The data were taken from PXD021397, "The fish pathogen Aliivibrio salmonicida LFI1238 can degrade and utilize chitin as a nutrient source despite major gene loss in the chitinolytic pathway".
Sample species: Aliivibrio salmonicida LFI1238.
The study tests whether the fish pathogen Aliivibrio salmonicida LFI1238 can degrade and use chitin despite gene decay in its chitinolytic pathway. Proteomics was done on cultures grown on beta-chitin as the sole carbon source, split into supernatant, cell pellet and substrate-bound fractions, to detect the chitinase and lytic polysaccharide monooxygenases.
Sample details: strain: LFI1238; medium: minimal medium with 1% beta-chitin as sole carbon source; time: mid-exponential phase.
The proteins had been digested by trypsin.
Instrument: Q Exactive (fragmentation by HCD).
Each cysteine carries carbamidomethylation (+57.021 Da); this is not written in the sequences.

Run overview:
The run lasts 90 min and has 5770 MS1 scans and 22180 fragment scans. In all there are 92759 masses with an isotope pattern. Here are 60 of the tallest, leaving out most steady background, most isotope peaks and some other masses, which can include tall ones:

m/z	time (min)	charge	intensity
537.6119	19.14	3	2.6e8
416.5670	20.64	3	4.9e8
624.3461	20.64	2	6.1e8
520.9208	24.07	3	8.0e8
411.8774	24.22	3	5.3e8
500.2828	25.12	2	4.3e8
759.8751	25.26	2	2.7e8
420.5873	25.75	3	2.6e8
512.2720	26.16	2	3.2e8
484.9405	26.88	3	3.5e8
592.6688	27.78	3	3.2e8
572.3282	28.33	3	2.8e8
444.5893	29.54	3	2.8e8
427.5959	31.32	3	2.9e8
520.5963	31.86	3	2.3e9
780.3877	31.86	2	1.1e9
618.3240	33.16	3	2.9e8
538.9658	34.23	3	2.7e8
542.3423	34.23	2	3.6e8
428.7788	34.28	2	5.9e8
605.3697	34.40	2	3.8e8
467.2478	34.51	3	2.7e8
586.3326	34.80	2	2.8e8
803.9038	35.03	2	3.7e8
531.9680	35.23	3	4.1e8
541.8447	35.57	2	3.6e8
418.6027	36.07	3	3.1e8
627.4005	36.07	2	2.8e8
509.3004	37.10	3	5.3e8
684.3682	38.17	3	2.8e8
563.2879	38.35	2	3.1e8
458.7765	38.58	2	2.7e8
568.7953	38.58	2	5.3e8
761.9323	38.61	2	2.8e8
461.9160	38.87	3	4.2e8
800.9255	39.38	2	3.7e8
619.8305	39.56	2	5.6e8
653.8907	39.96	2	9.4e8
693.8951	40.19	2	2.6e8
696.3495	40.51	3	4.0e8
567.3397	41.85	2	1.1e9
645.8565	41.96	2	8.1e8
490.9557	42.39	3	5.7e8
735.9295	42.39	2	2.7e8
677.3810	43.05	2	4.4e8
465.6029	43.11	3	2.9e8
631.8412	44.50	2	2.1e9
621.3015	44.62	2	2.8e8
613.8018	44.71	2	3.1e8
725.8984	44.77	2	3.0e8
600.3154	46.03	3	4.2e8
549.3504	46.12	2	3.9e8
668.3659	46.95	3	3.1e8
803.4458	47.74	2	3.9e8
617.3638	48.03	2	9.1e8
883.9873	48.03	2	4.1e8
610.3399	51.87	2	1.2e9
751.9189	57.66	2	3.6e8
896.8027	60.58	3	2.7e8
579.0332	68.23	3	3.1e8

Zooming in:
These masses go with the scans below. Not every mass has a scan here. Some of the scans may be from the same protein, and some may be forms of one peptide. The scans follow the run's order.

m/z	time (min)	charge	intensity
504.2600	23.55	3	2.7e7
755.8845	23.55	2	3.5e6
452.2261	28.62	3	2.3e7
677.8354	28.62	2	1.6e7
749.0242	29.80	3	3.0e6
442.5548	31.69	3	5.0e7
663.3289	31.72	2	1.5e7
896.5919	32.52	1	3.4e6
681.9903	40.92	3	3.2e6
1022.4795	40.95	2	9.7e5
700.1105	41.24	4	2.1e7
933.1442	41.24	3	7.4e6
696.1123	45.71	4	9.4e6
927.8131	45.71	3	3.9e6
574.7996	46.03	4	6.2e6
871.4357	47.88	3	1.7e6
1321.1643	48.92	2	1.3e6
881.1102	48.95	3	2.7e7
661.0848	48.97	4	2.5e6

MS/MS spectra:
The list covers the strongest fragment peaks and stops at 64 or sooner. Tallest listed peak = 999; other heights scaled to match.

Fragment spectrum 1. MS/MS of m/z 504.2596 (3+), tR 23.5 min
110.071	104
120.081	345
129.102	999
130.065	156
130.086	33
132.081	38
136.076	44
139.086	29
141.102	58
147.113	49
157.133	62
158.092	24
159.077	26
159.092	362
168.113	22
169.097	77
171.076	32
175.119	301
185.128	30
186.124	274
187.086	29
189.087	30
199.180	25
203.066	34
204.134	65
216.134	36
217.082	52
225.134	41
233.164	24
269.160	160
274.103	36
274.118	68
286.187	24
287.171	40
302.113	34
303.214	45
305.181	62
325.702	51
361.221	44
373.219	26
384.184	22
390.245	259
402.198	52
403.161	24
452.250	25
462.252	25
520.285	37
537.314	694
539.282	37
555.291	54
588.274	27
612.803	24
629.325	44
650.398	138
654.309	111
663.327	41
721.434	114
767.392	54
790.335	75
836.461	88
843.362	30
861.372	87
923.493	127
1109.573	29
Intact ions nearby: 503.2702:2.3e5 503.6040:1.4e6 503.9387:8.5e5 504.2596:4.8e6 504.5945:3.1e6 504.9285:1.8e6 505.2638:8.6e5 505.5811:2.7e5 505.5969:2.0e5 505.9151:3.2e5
Shortlist: {"GKTDWSDAIFSKR": "secure"}
Protein: Cytochrome c (VSAL_II0462, B6ER86)
What each peak is: [(120.081, "immonium F"), (157.133, "AI-CO internal"), (158.092, "y1-NH3+"), (159.092, "immonium W"), (168.113, "b2-H2O+"), (169.097, "b2-NH3+"), (175.119, "y1+"), (185.128, "AI internal"), (186.124, "b2+"), (189.087, "TD-CO internal"), (203.066, "SD internal"), (216.134, "SK internal"), (217.082, "TD internal"), (269.160, "y4++"), (274.103, "SDA internal"), (274.118, "WS internal"), (286.187, "y2-NH3+"), (287.171, "b3+"), (302.113, "DW internal"), (303.214, "y2+"), (325.702, "y5++"), (361.221, "y6++"), (373.219, "y3-NH3+"), (384.184, "b4-H2O+"), (390.245, "y3+"), (402.198, "b4+"), (403.161, "TDW internal"), (462.252, "y8++"), (520.285, "y4-NH3+"), (537.314, "y4+"), (555.291, "y9++"), (588.274, "b5+"), (612.803, "y10++"), (650.398, "y5+"), (663.327, "y11++"), (721.434, "y6+"), (790.335, "b7+"), (836.461, "y7+"), (843.362, "b8-H2O+"), (861.372, "b8+"), (923.493, "y8+"), (1109.573, "y9+")]

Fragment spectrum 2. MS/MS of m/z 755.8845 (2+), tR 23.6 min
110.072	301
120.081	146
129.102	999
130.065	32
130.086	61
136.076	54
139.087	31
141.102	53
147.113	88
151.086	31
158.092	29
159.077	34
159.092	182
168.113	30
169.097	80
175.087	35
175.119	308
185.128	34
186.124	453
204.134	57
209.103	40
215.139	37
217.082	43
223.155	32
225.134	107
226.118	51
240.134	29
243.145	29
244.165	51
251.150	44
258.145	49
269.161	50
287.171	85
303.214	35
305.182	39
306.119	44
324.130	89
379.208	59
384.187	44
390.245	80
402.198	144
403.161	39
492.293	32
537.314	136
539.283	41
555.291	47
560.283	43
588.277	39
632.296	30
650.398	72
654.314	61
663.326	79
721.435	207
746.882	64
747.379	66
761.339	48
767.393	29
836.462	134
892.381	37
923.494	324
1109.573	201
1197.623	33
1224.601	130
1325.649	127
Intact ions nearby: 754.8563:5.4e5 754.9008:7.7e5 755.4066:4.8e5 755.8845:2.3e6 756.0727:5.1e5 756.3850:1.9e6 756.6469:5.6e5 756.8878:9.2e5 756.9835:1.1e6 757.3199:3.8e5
Same neutral mass as scan 1, in a different charge state and at about the same time. The peaks in common include scan 1's y4+, y5+, y6+, y7+, y8+, y9+, y9++ and y11++.
Shortlist: {"GKTDWSDAIFSKR": "secure"}
Protein: Cytochrome c (VSAL_II0462, B6ER86)
What each peak is: [(120.081, "immonium F"), (158.092, "y1-NH3+"), (159.092, "immonium W"), (168.113, "b2-H2O+"), (169.097, "b2-NH3+"), (175.119, "y1+"), (185.128, "AI internal"), (186.124, "b2+"), (217.082, "TD internal"), (269.161, "b3-H2O+"), (287.171, "b3+"), (303.214, "y2+"), (384.187, "b4-H2O+"), (390.245, "y3+"), (402.198, "b4+"), (403.161, "TDW internal"), (537.314, "y4+"), (555.291, "y9++"), (560.283, "a5+"), (588.277, "b5+"), (650.398, "y5+"), (663.326, "y11++"), (721.435, "y6+"), (746.882, "p-H2O++"), (747.379, "p-NH3++"), (836.462, "y7+"), (923.494, "y8+"), (1109.573, "y9+"), (1224.601, "y10+"), (1325.649, "y11+")]

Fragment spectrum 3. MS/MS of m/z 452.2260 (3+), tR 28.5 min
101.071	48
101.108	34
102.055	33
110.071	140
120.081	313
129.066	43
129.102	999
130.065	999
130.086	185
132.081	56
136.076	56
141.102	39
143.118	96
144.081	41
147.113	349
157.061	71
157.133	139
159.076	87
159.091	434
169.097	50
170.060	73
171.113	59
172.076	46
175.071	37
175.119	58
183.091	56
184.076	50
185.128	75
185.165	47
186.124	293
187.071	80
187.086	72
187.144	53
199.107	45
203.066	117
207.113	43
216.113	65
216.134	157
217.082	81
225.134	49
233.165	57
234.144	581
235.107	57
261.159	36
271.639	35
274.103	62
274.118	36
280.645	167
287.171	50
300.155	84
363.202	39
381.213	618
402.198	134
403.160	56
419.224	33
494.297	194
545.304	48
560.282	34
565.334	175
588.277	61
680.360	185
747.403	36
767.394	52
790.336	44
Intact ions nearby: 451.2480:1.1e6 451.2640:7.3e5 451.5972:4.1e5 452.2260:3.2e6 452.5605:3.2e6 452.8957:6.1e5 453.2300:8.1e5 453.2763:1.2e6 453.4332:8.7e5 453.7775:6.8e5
Against scan 2, this peptide measures about 156.10 Da lighter. Shared peaks include that scan's b2+, b3+, b4+ and b5+. Shifted by that mass: scan 2's y2+ to 147.113 (y1+ here), y3+ to 234.144 (y2+ here), y4+ to 381.213 (y3+ here), y5+ to 494.297 (y4+ here), y6+ to 565.334 (y5+ here).
Shortlist: {"GKTDWSDAIFSK": "secure"}
Protein: Cytochrome c (VSAL_II0462, B6ER86)
What each peak is: [(101.108, "immonium K"), (120.081, "immonium F"), (129.102, "y1-H2O+"), (130.086, "y1-NH3+"), (147.113, "y1+"), (157.133, "AI-CO internal"), (159.076, "DA-CO internal"), (159.091, "immonium W"), (169.097, "b2-NH3+"), (175.071, "SD-CO internal"), (185.128, "AI internal"), (186.124, "b2+"), (187.071, "DA internal"), (203.066, "SD internal"), (207.113, "FS-CO internal"), (216.134, "y2-H2O+"), (217.082, "TD internal"), (233.165, "IF-CO internal"), (234.144, "y2+"), (235.107, "FS internal"), (261.159, "IF internal"), (274.103, "SDA internal"), (274.118, "WS internal"), (287.171, "b3+"), (300.155, "DAI internal"), (363.202, "y3-H2O+"), (381.213, "y3+"), (402.198, "b4+"), (403.160, "TDW internal"), (494.297, "y4+"), (560.282, "a5+"), (565.334, "y5+"), (588.277, "b5+"), (680.360, "y6+"), (767.394, "y7+"), (790.336, "b7+")]

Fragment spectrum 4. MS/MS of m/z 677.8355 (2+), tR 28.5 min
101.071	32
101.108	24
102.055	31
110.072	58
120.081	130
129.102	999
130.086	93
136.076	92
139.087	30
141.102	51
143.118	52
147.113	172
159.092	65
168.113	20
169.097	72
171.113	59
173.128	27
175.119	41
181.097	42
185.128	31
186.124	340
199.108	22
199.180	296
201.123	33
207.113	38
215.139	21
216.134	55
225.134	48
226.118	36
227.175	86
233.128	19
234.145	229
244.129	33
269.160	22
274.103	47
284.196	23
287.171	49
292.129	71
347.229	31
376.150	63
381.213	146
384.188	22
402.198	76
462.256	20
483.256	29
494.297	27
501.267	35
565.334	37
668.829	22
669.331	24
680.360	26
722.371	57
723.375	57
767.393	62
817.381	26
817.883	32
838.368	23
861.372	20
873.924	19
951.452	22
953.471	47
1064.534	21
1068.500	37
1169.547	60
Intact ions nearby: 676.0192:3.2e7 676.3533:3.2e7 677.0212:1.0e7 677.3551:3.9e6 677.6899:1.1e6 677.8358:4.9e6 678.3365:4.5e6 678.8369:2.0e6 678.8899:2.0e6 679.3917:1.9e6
Same neutral mass as scan 3, at another charge and at about the same time. Shared peaks include that scan's b4+, y1+, y2+, y3+, y4+, y5+, y6+ and y7+.
Shortlist: {"GKTDWSDAIFSK": "secure"}
Protein: Cytochrome c (VSAL_II0462, B6ER86)
What each peak is: [(101.108, "immonium K"), (120.081, "immonium F"), (129.102, "y1-H2O+"), (130.086, "y1-NH3+"), (147.113, "y1+"), (159.092, "immonium W"), (168.113, "b2-H2O+"), (169.097, "b2-NH3+"), (185.128, "AI internal"), (186.124, "b2+"), (216.134, "y2-H2O+"), (234.145, "y2+"), (269.160, "b3-H2O+"), (274.103, "SDA internal"), (287.171, "b3+"), (381.213, "y3+"), (384.188, "b4-H2O+"), (402.198, "b4+"), (494.297, "y4+"), (565.334, "y5+"), (668.829, "p-H2O++"), (669.331, "p-H2O++ isotope"), (680.360, "y6+"), (767.393, "y7+"), (861.372, "b8+"), (953.471, "y8+"), (1068.500, "y9+"), (1169.547, "y10+")]

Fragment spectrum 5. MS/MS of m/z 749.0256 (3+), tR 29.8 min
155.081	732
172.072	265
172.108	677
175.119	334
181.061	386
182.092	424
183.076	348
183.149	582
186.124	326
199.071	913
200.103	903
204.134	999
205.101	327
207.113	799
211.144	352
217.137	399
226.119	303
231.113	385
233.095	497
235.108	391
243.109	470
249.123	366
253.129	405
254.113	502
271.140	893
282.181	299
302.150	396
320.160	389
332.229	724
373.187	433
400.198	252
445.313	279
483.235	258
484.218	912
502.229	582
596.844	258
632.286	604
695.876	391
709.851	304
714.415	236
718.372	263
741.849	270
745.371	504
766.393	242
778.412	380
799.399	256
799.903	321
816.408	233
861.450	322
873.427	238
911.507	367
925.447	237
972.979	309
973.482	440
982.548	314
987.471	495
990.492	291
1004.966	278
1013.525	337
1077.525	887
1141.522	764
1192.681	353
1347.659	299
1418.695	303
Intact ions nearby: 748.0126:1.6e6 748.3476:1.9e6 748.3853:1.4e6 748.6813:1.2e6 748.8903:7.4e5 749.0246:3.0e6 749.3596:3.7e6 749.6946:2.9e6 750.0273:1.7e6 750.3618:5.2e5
Shortlist: {"QAAFTMIAGNVSEM[Oxidation]GEM[Oxidation]IKGK": "probable"}
Protein: Cytochrome c (VSAL_II0462, B6ER86)
What each peak is: [(172.108, "a2+"), (182.092, "b2-H2O+"), (183.076, "b2-NH3+"), (186.124, "y2-H2O+"), (200.103, "b2+"), (204.134, "y2+"), (243.109, "AGN internal"), (253.129, "b3-H2O+"), (254.113, "b3-NH3+"), (271.140, "b3+"), (302.150, "AFT-H2O internal"), (320.160, "AFT internal"), (332.229, "y3+"), (373.187, "MIAG internal"), (400.198, "b4-H2O+"), (445.313, "y4+"), (502.229, "b5-NH3+"), (632.286, "b6-H2O+"), (709.851, "y14-CH4SO++"), (714.415, "y7-CH4SO+"), (741.849, "y14++"), (745.371, "b7-H2O+"), (778.412, "y7+"), (816.408, "b8-H2O+"), (861.450, "y8-CH4SO+"), (873.427, "b9-H2O+"), (925.447, "y8+"), (987.471, "b10-H2O+"), (990.492, "y9-CH4SO+"), (1077.525, "y10-CH4SO+"), (1141.522, "y10+"), (1347.659, "y13-CH4SO+"), (1418.695, "y14-CH4SO+")]

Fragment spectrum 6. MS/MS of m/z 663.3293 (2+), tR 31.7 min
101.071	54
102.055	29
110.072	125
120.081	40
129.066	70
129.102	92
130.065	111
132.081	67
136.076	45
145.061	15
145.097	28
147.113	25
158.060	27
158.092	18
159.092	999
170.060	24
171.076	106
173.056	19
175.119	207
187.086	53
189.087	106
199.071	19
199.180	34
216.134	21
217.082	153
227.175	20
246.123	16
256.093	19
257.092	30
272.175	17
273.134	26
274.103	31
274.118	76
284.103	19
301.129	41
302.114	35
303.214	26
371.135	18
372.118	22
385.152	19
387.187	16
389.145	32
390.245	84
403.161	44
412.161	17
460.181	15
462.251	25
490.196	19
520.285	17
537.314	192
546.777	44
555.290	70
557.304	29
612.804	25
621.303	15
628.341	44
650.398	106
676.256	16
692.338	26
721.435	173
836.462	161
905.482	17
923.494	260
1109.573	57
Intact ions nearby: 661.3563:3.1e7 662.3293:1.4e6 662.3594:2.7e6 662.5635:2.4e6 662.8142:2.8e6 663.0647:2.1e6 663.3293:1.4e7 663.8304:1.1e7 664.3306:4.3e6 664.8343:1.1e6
Compared with scan 2, the neutral mass is about 185.11 Da lighter. Shared peaks include scan 2's y3+, y4+, y5+, y6+, y7+, y8+, y9+ and y9++. Moved by the same mass: that scan's b4+ to 217.082 (b2+ here), b5+ to 403.161 (b3+ here).
Shortlist: {"TDWSDAIFSKR": "secure"}
Protein: Cytochrome c (VSAL_II0462, B6ER86)
What each peak is: [(120.081, "immonium F"), (158.092, "y1-NH3+"), (159.092, "immonium W"), (175.119, "y1+"), (189.087, "a2+"), (199.071, "b2-H2O+"), (216.134, "SK internal"), (217.082, "b2+"), (246.123, "WS-CO internal"), (256.093, "SDA-H2O internal"), (274.103, "SDA internal"), (274.118, "WS internal"), (302.114, "DW internal"), (303.214, "y2+"), (371.135, "DWS-H2O internal"), (385.152, "b3-H2O+"), (387.187, "SDAI internal"), (389.145, "DWS internal"), (390.245, "y3+"), (403.161, "b3+"), (460.181, "WSDA internal"), (462.251, "y8++"), (490.196, "b4+"), (520.285, "y4-NH3+"), (537.314, "y4+"), (546.777, "y9-NH3++"), (555.290, "y9++"), (612.804, "y10++"), (650.398, "y5+"), (676.256, "b6+"), (721.435, "y6+"), (836.462, "y7+"), (905.482, "y8-H2O+"), (923.494, "y8+"), (1109.573, "y9+")]

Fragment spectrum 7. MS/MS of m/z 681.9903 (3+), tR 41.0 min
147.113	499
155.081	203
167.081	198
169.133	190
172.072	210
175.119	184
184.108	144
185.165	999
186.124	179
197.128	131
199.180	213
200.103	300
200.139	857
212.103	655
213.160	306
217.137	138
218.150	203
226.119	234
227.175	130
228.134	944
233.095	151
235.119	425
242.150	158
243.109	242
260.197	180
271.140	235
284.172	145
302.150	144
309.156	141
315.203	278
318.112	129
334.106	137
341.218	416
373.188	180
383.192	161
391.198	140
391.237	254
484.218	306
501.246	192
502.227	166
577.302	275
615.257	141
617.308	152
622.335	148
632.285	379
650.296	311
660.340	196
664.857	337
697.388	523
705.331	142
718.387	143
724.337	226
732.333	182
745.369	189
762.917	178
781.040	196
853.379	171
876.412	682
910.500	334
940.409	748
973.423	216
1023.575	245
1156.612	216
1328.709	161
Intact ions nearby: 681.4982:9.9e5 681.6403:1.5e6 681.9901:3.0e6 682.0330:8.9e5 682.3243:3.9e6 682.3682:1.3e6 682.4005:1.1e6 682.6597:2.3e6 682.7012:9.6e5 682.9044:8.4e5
Compared with scan 5, this peptide measures about 201.11 Da lighter. The peaks in common include that scan's b2+ and b3+. Shifted by that mass: scan 5's y7+ to 577.302 (y5+ here), y8+ to 724.337 (y6+ here), y10+ to 940.409 (y8+ here).
Shortlist: {"QAAFTMIAGNVSEM[Oxidation]GEMIK": "secure"}
Protein: Cytochrome c (VSAL_II0462, B6ER86)
What each peak is: [(147.113, "y1+"), (200.103, "b2+"), (242.150, "IAG internal"), (243.109, "AGN internal"), (260.197, "y2+"), (271.140, "b3+"), (318.112, "GEM internal"), (334.106, "EM[Oxidation]G internal"), (373.188, "MIAG internal"), (391.198, "AAFT internal"), (391.237, "y3+"), (501.246, "b5-H2O+"), (502.227, "b5-NH3+"), (577.302, "y5+"), (632.285, "b6-H2O+"), (650.296, "b6+"), (660.340, "y6-CH4SO+"), (724.337, "y6+"), (745.369, "b7-H2O+"), (853.379, "y7+"), (876.412, "y8-CH4SO+"), (940.409, "y8+")]

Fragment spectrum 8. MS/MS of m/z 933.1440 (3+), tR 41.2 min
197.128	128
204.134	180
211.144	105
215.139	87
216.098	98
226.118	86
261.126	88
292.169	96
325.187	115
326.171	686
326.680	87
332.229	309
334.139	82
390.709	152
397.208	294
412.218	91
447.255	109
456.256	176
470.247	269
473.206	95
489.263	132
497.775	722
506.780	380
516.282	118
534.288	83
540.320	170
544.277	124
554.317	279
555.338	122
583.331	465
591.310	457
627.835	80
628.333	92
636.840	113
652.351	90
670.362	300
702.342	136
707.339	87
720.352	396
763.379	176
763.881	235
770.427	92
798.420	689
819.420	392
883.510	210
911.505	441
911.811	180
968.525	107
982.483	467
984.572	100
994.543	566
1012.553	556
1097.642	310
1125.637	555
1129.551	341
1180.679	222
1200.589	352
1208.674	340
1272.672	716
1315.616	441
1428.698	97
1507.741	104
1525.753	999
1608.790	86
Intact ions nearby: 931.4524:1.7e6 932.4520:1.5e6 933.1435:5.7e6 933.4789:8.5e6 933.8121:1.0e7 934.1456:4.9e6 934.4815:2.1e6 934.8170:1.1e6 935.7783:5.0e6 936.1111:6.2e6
Shortlist: {"RANQLSQLTLM[Oxidation]PLDAFYVEGSDKGK": "secure"}
Protein: Cytochrome c (VSAL_II0462, B6ER86)
What each peak is: [(197.128, "LT-H2O internal"), (204.134, "y2+"), (211.144, "PL internal"), (215.139, "LT internal"), (216.098, "SQ internal"), (261.126, "LM[Oxidation] internal"), (292.169, "b5++"), (326.171, "PLD internal"), (326.680, "b6-H2O++"), (332.229, "y3+"), (334.139, "DAF internal"), (390.709, "b7-H2O++"), (397.208, "PLDA internal"), (447.255, "y4+"), (456.256, "b8++"), (470.247, "b4+"), (473.206, "M[Oxidation]PLD internal"), (497.775, "b9-H2O++"), (506.780, "b9++"), (516.282, "y5-H2O+"), (534.288, "y5+"), (544.277, "PLDAF internal"), (554.317, "b10-H2O++"), (555.338, "a5+"), (583.331, "b5+"), (591.310, "y6+"), (627.835, "b11-H2O++"), (628.333, "b11-NH3++"), (636.840, "b11++"), (652.351, "b6-H2O+"), (670.362, "b6+"), (702.342, "y7-H2O+"), (707.339, "PLDAFY internal"), (720.352, "y7+"), (763.379, "y14++"), (763.881, "y14++ isotope"), (770.427, "a7+"), (798.420, "b7+"), (819.420, "y8+"), (883.510, "a8+"), (911.505, "b8+"), (911.811, "p-CH4SO+++"), (982.483, "y9+"), (994.543, "b9-H2O+"), (1012.553, "b9+"), (1097.642, "a10+"), (1125.637, "b10+"), (1129.551, "y10+"), (1200.589, "y11+"), (1208.674, "b11-CH4SO+"), (1272.672, "b11+"), (1315.616, "y12+"), (1428.698, "y13+"), (1507.741, "y14-H2O+"), (1525.753, "y14+"), (1608.790, "y15-CH4SO+")]

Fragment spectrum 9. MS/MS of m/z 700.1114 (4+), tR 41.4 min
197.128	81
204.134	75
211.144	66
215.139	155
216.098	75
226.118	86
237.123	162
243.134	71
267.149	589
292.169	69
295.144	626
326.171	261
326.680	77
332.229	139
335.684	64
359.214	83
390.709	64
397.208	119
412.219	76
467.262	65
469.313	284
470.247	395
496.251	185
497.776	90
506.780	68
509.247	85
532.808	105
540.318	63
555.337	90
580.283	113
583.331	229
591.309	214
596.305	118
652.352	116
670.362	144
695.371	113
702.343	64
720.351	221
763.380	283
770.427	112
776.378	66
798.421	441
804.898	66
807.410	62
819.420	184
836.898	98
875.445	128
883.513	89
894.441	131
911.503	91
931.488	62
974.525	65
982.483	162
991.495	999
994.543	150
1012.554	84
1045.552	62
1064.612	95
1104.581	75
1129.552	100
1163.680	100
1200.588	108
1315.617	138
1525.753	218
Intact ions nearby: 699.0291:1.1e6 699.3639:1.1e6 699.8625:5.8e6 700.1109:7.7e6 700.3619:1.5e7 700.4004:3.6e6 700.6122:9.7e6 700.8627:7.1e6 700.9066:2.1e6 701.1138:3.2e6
The same neutral mass as scan 8, in a different charge state and at about the same time. Recurring here: scan 8's y7+, y8+, y9+, y10+, y11+, y12+, y14+ and y14++.
Shortlist: {"RANQLSQLTLM[Oxidation]PLDAFYVEGSDKGK": "secure"}
Protein: Cytochrome c (VSAL_II0462, B6ER86)
What each peak is: [(197.128, "LT-H2O internal"), (204.134, "y2+"), (211.144, "PL internal"), (215.139, "LT internal"), (216.098, "SQ internal"), (292.169, "b5++"), (326.171, "PLD internal"), (326.680, "b6-H2O++"), (332.229, "y3+"), (335.684, "b6++"), (390.709, "b7-H2O++"), (397.208, "PLDA internal"), (470.247, "b4+"), (497.776, "b9-H2O++"), (506.780, "b9++"), (555.337, "a5+"), (583.331, "b5+"), (591.309, "y6+"), (652.352, "b6-H2O+"), (670.362, "b6+"), (702.343, "y7-H2O+"), (720.351, "y7+"), (763.380, "y14++"), (770.427, "a7+"), (798.421, "b7+"), (804.898, "y15-CH4SO++"), (819.420, "y8+"), (836.898, "y15++"), (883.513, "a8+"), (911.503, "b8+"), (982.483, "y9+"), (991.495, "y18-H2O++"), (994.543, "b9-H2O+"), (1012.554, "b9+"), (1129.552, "y10+"), (1200.588, "y11+"), (1315.617, "y12+"), (1525.753, "y14+")]
Another precursor seems to contribute: FFIPSNLAYGNR [z=2] - b2+ 295.144, y4+ 509.247, y5+ 580.283, y7+ 807.410, y8+ 894.441, y10+ 1104.581

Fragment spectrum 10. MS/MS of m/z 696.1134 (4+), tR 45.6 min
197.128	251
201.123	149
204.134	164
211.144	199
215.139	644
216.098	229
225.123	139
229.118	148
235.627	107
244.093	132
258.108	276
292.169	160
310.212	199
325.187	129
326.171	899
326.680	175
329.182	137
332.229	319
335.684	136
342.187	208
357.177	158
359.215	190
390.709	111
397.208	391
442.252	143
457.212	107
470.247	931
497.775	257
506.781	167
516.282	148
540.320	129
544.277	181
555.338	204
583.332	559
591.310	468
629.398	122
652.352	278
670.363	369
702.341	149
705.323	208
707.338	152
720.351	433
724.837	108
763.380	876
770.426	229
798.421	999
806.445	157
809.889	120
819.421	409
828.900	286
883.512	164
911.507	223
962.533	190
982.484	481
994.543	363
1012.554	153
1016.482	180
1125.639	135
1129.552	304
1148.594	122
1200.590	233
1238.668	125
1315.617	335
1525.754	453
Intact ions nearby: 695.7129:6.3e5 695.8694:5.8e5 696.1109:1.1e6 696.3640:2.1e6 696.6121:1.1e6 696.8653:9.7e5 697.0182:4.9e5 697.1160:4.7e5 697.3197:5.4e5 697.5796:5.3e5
Compared with scan 8, the neutral mass is about 15.99 Da lighter. Shared peaks include scan 8's y7+, y8+, y9+, y10+, y11+, y12+, y14+ and y14++.
Shortlist: {"RANQLSQLTLMPLDAFYVEGSDKGK": "secure"}
Protein: Cytochrome c (VSAL_II0462, B6ER86)
What each peak is: [(197.128, "LT-H2O internal"), (201.123, "LS internal"), (204.134, "y2+"), (211.144, "PL internal"), (215.139, "LT internal"), (216.098, "SQ internal"), (229.118, "LD internal"), (235.627, "b4++"), (292.169, "b5++"), (326.171, "PLD internal"), (326.680, "b6-H2O++"), (329.182, "QLS internal"), (332.229, "y3+"), (335.684, "b6++"), (342.187, "b3+"), (390.709, "b7-H2O++"), (397.208, "PLDA internal"), (442.252, "a4+"), (457.212, "MPLD internal"), (470.247, "b4+"), (497.775, "b9-H2O++"), (506.781, "b9++"), (516.282, "y5-H2O+"), (544.277, "PLDAF internal"), (555.338, "a5+"), (583.332, "b5+"), (591.310, "y6+"), (652.352, "b6-H2O+"), (670.363, "b6+"), (702.341, "y7-H2O+"), (707.338, "PLDAFY internal"), (720.351, "y7+"), (763.380, "y14++"), (770.426, "a7+"), (798.421, "b7+"), (819.421, "y8+"), (828.900, "y15++"), (883.512, "a8+"), (911.507, "b8+"), (982.484, "y9+"), (994.543, "b9-H2O+"), (1012.554, "b9+"), (1125.639, "b10+"), (1129.552, "y10+"), (1200.590, "y11+"), (1238.668, "b11-H2O+"), (1315.617, "y12+"), (1525.754, "y14+")]

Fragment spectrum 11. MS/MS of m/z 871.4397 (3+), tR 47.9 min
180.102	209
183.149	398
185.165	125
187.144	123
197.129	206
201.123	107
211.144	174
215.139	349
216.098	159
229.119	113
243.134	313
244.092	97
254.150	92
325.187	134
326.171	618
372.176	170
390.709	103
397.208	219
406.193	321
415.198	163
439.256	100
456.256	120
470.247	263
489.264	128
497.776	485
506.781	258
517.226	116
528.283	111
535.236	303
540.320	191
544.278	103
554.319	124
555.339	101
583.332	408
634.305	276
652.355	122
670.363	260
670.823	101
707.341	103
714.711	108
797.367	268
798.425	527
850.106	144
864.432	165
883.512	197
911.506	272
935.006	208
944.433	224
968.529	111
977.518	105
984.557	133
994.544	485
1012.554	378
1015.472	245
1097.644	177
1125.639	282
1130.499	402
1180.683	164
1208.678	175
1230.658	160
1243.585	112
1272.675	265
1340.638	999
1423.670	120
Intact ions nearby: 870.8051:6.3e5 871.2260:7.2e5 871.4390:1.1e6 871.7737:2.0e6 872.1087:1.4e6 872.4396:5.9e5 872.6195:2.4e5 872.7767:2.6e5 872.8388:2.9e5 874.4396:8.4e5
Compared with scan 8, the neutral mass is about 185.11 Da lighter. Shared peaks include that scan's b6+, b7+, b8+, b8++, b9+, b9++, b10+ and b11+. Moved by the same mass: that scan's y6+ to 406.193 (y4+ here), y7+ to 535.236 (y5+ here), y8+ to 634.305 (y6+ here), y9+ to 797.367 (y7+ here), y10+ to 944.433 (y8+ here).
Shortlist: {"RANQLSQLTLM[Oxidation]PLDAFYVEGSDK": "secure"}
Protein: Cytochrome c (VSAL_II0462, B6ER86)
What each peak is: [(183.149, "PL-CO internal"), (187.144, "LT-CO internal"), (197.129, "LT-H2O internal"), (201.123, "LS internal"), (211.144, "PL internal"), (215.139, "LT internal"), (216.098, "SQ internal"), (229.119, "LD internal"), (326.171, "PLD internal"), (390.709, "b7-H2O++"), (397.208, "PLDA internal"), (406.193, "y4+"), (456.256, "b8++"), (470.247, "b4+"), (497.776, "b9-H2O++"), (506.781, "b9++"), (517.226, "y5-H2O+"), (535.236, "y5+"), (544.278, "PLDAF internal"), (554.319, "b10-H2O++"), (555.339, "a5+"), (583.332, "b5+"), (634.305, "y6+"), (652.355, "b6-H2O+"), (670.363, "b6+"), (670.823, "y12++"), (707.341, "PLDAFY internal"), (797.367, "y7+"), (798.425, "b7+"), (850.106, "p-CH4SO+++"), (883.512, "a8+"), (911.506, "b8+"), (944.433, "y8+"), (984.557, "a9+"), (994.544, "b9-H2O+"), (1012.554, "b9+"), (1015.472, "y9+"), (1097.644, "a10+"), (1125.639, "b10+"), (1130.499, "y10+"), (1208.678, "b11-CH4SO+"), (1243.585, "y11+"), (1272.675, "b11+"), (1340.638, "y12+"), (1423.670, "y13-CH4SO+")]

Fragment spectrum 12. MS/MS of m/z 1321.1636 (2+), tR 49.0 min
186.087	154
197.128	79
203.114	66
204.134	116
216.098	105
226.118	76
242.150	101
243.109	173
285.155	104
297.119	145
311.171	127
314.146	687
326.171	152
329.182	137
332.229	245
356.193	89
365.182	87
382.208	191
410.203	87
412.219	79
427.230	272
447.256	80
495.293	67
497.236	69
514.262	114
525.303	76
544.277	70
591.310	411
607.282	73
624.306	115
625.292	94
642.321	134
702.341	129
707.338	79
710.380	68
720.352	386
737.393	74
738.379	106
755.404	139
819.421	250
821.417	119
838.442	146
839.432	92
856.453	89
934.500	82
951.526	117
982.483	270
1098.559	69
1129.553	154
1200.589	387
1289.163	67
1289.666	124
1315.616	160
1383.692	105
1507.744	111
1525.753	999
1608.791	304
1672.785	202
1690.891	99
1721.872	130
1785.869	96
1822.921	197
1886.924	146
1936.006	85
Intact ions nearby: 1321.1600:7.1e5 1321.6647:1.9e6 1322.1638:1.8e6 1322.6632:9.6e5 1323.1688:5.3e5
Relative to scan 8, this peptide measures about 156.10 Da lighter. Shared peaks include that scan's y6+, y7+, y8+, y9+, y10+, y11+, y12+ and y14+. Moved by the same mass: scan 8's b4+ to 314.146 (b3+ here), b5+ to 427.230 (b4+ here), b6+ to 514.262 (b5+ here), b7+ to 642.321 (b6+ here), b8+ to 755.404 (b7+ here).
Shortlist: {"ANQLSQLTLM[Oxidation]PLDAFYVEGSDKGK": "secure"}
Protein: Cytochrome c (VSAL_II0462, B6ER86)
What each peak is: [(186.087, "b2+"), (204.134, "y2+"), (216.098, "SQ internal"), (242.150, "QL internal"), (243.109, "NQ internal"), (297.119, "b3-NH3+"), (311.171, "QLS-H2O internal"), (314.146, "b3+"), (326.171, "PLD internal"), (329.182, "QLS internal"), (332.229, "y3+"), (356.193, "NQL internal"), (410.203, "b4-NH3+"), (427.230, "b4+"), (447.256, "y4+"), (497.236, "b5-NH3+"), (514.262, "b5+"), (544.277, "PLDAF internal"), (591.310, "y6+"), (624.306, "b6-H2O+"), (625.292, "b6-NH3+"), (642.321, "b6+"), (702.341, "y7-H2O+"), (707.338, "PLDAFY internal"), (720.352, "y7+"), (737.393, "b7-H2O+"), (738.379, "b7-NH3+"), (755.404, "b7+"), (819.421, "y8+"), (838.442, "b8-H2O+"), (839.432, "b8-NH3+"), (856.453, "b8+"), (951.526, "b9-H2O+"), (982.483, "y9+"), (1098.559, "b10-H2O+"), (1129.553, "y10+"), (1200.589, "y11+"), (1289.163, "p-CH4SO++"), (1289.666, "p-CH4SO++ isotope"), (1315.616, "y12+"), (1507.744, "y14-H2O+"), (1525.753, "y14+"), (1608.791, "y15-CH4SO+"), (1672.785, "y15+"), (1721.872, "y16-CH4SO+"), (1785.869, "y16+"), (1822.921, "y17-CH4SO+"), (1886.924, "y17+"), (1936.006, "y18-CH4SO+")]

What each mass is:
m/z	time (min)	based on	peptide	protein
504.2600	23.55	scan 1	GKTDWSDAIFSKR	Cytochrome c (B6ER86)
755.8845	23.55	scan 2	GKTDWSDAIFSKR	Cytochrome c (B6ER86)
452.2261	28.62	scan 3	GKTDWSDAIFSK	Cytochrome c (B6ER86)
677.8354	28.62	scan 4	GKTDWSDAIFSK	Cytochrome c (B6ER86)
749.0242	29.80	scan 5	QAAFTMIAGNVSEM[Oxidation]GEM[Oxidation]IKGK	Cytochrome c (B6ER86)
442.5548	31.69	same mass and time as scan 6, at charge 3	TDWSDAIFSKR	Cytochrome c (B6ER86)
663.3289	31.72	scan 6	TDWSDAIFSKR	Cytochrome c (B6ER86)
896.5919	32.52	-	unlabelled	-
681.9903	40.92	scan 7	QAAFTMIAGNVSEM[Oxidation]GEMIK	Cytochrome c (B6ER86)
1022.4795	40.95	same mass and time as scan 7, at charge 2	QAAFTMIAGNVSEM[Oxidation]GEMIK	Cytochrome c (B6ER86)
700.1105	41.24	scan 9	RANQLSQLTLM[Oxidation]PLDAFYVEGSDKGK	Cytochrome c (B6ER86)
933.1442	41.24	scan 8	RANQLSQLTLM[Oxidation]PLDAFYVEGSDKGK	Cytochrome c (B6ER86)
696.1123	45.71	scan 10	RANQLSQLTLMPLDAFYVEGSDKGK	Cytochrome c (B6ER86)
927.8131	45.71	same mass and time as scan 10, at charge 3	RANQLSQLTLMPLDAFYVEGSDKGK	Cytochrome c (B6ER86)
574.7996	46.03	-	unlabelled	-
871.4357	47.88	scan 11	RANQLSQLTLM[Oxidation]PLDAFYVEGSDK	Cytochrome c (B6ER86)
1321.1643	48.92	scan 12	ANQLSQLTLM[Oxidation]PLDAFYVEGSDKGK	Cytochrome c (B6ER86)
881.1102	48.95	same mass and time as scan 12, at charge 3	ANQLSQLTLM[Oxidation]PLDAFYVEGSDKGK	Cytochrome c (B6ER86)
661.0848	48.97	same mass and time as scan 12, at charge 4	ANQLSQLTLM[Oxidation]PLDAFYVEGSDKGK	Cytochrome c (B6ER86)

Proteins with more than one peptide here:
- Scans 1, 2, 3, 4, 5, 6, 7, 8, 9, 10, 11 and 12: 8 peptides of Cytochrome c (VSAL_II0462, B6ER86). These scans cover residues 39-94 of its 155 residues.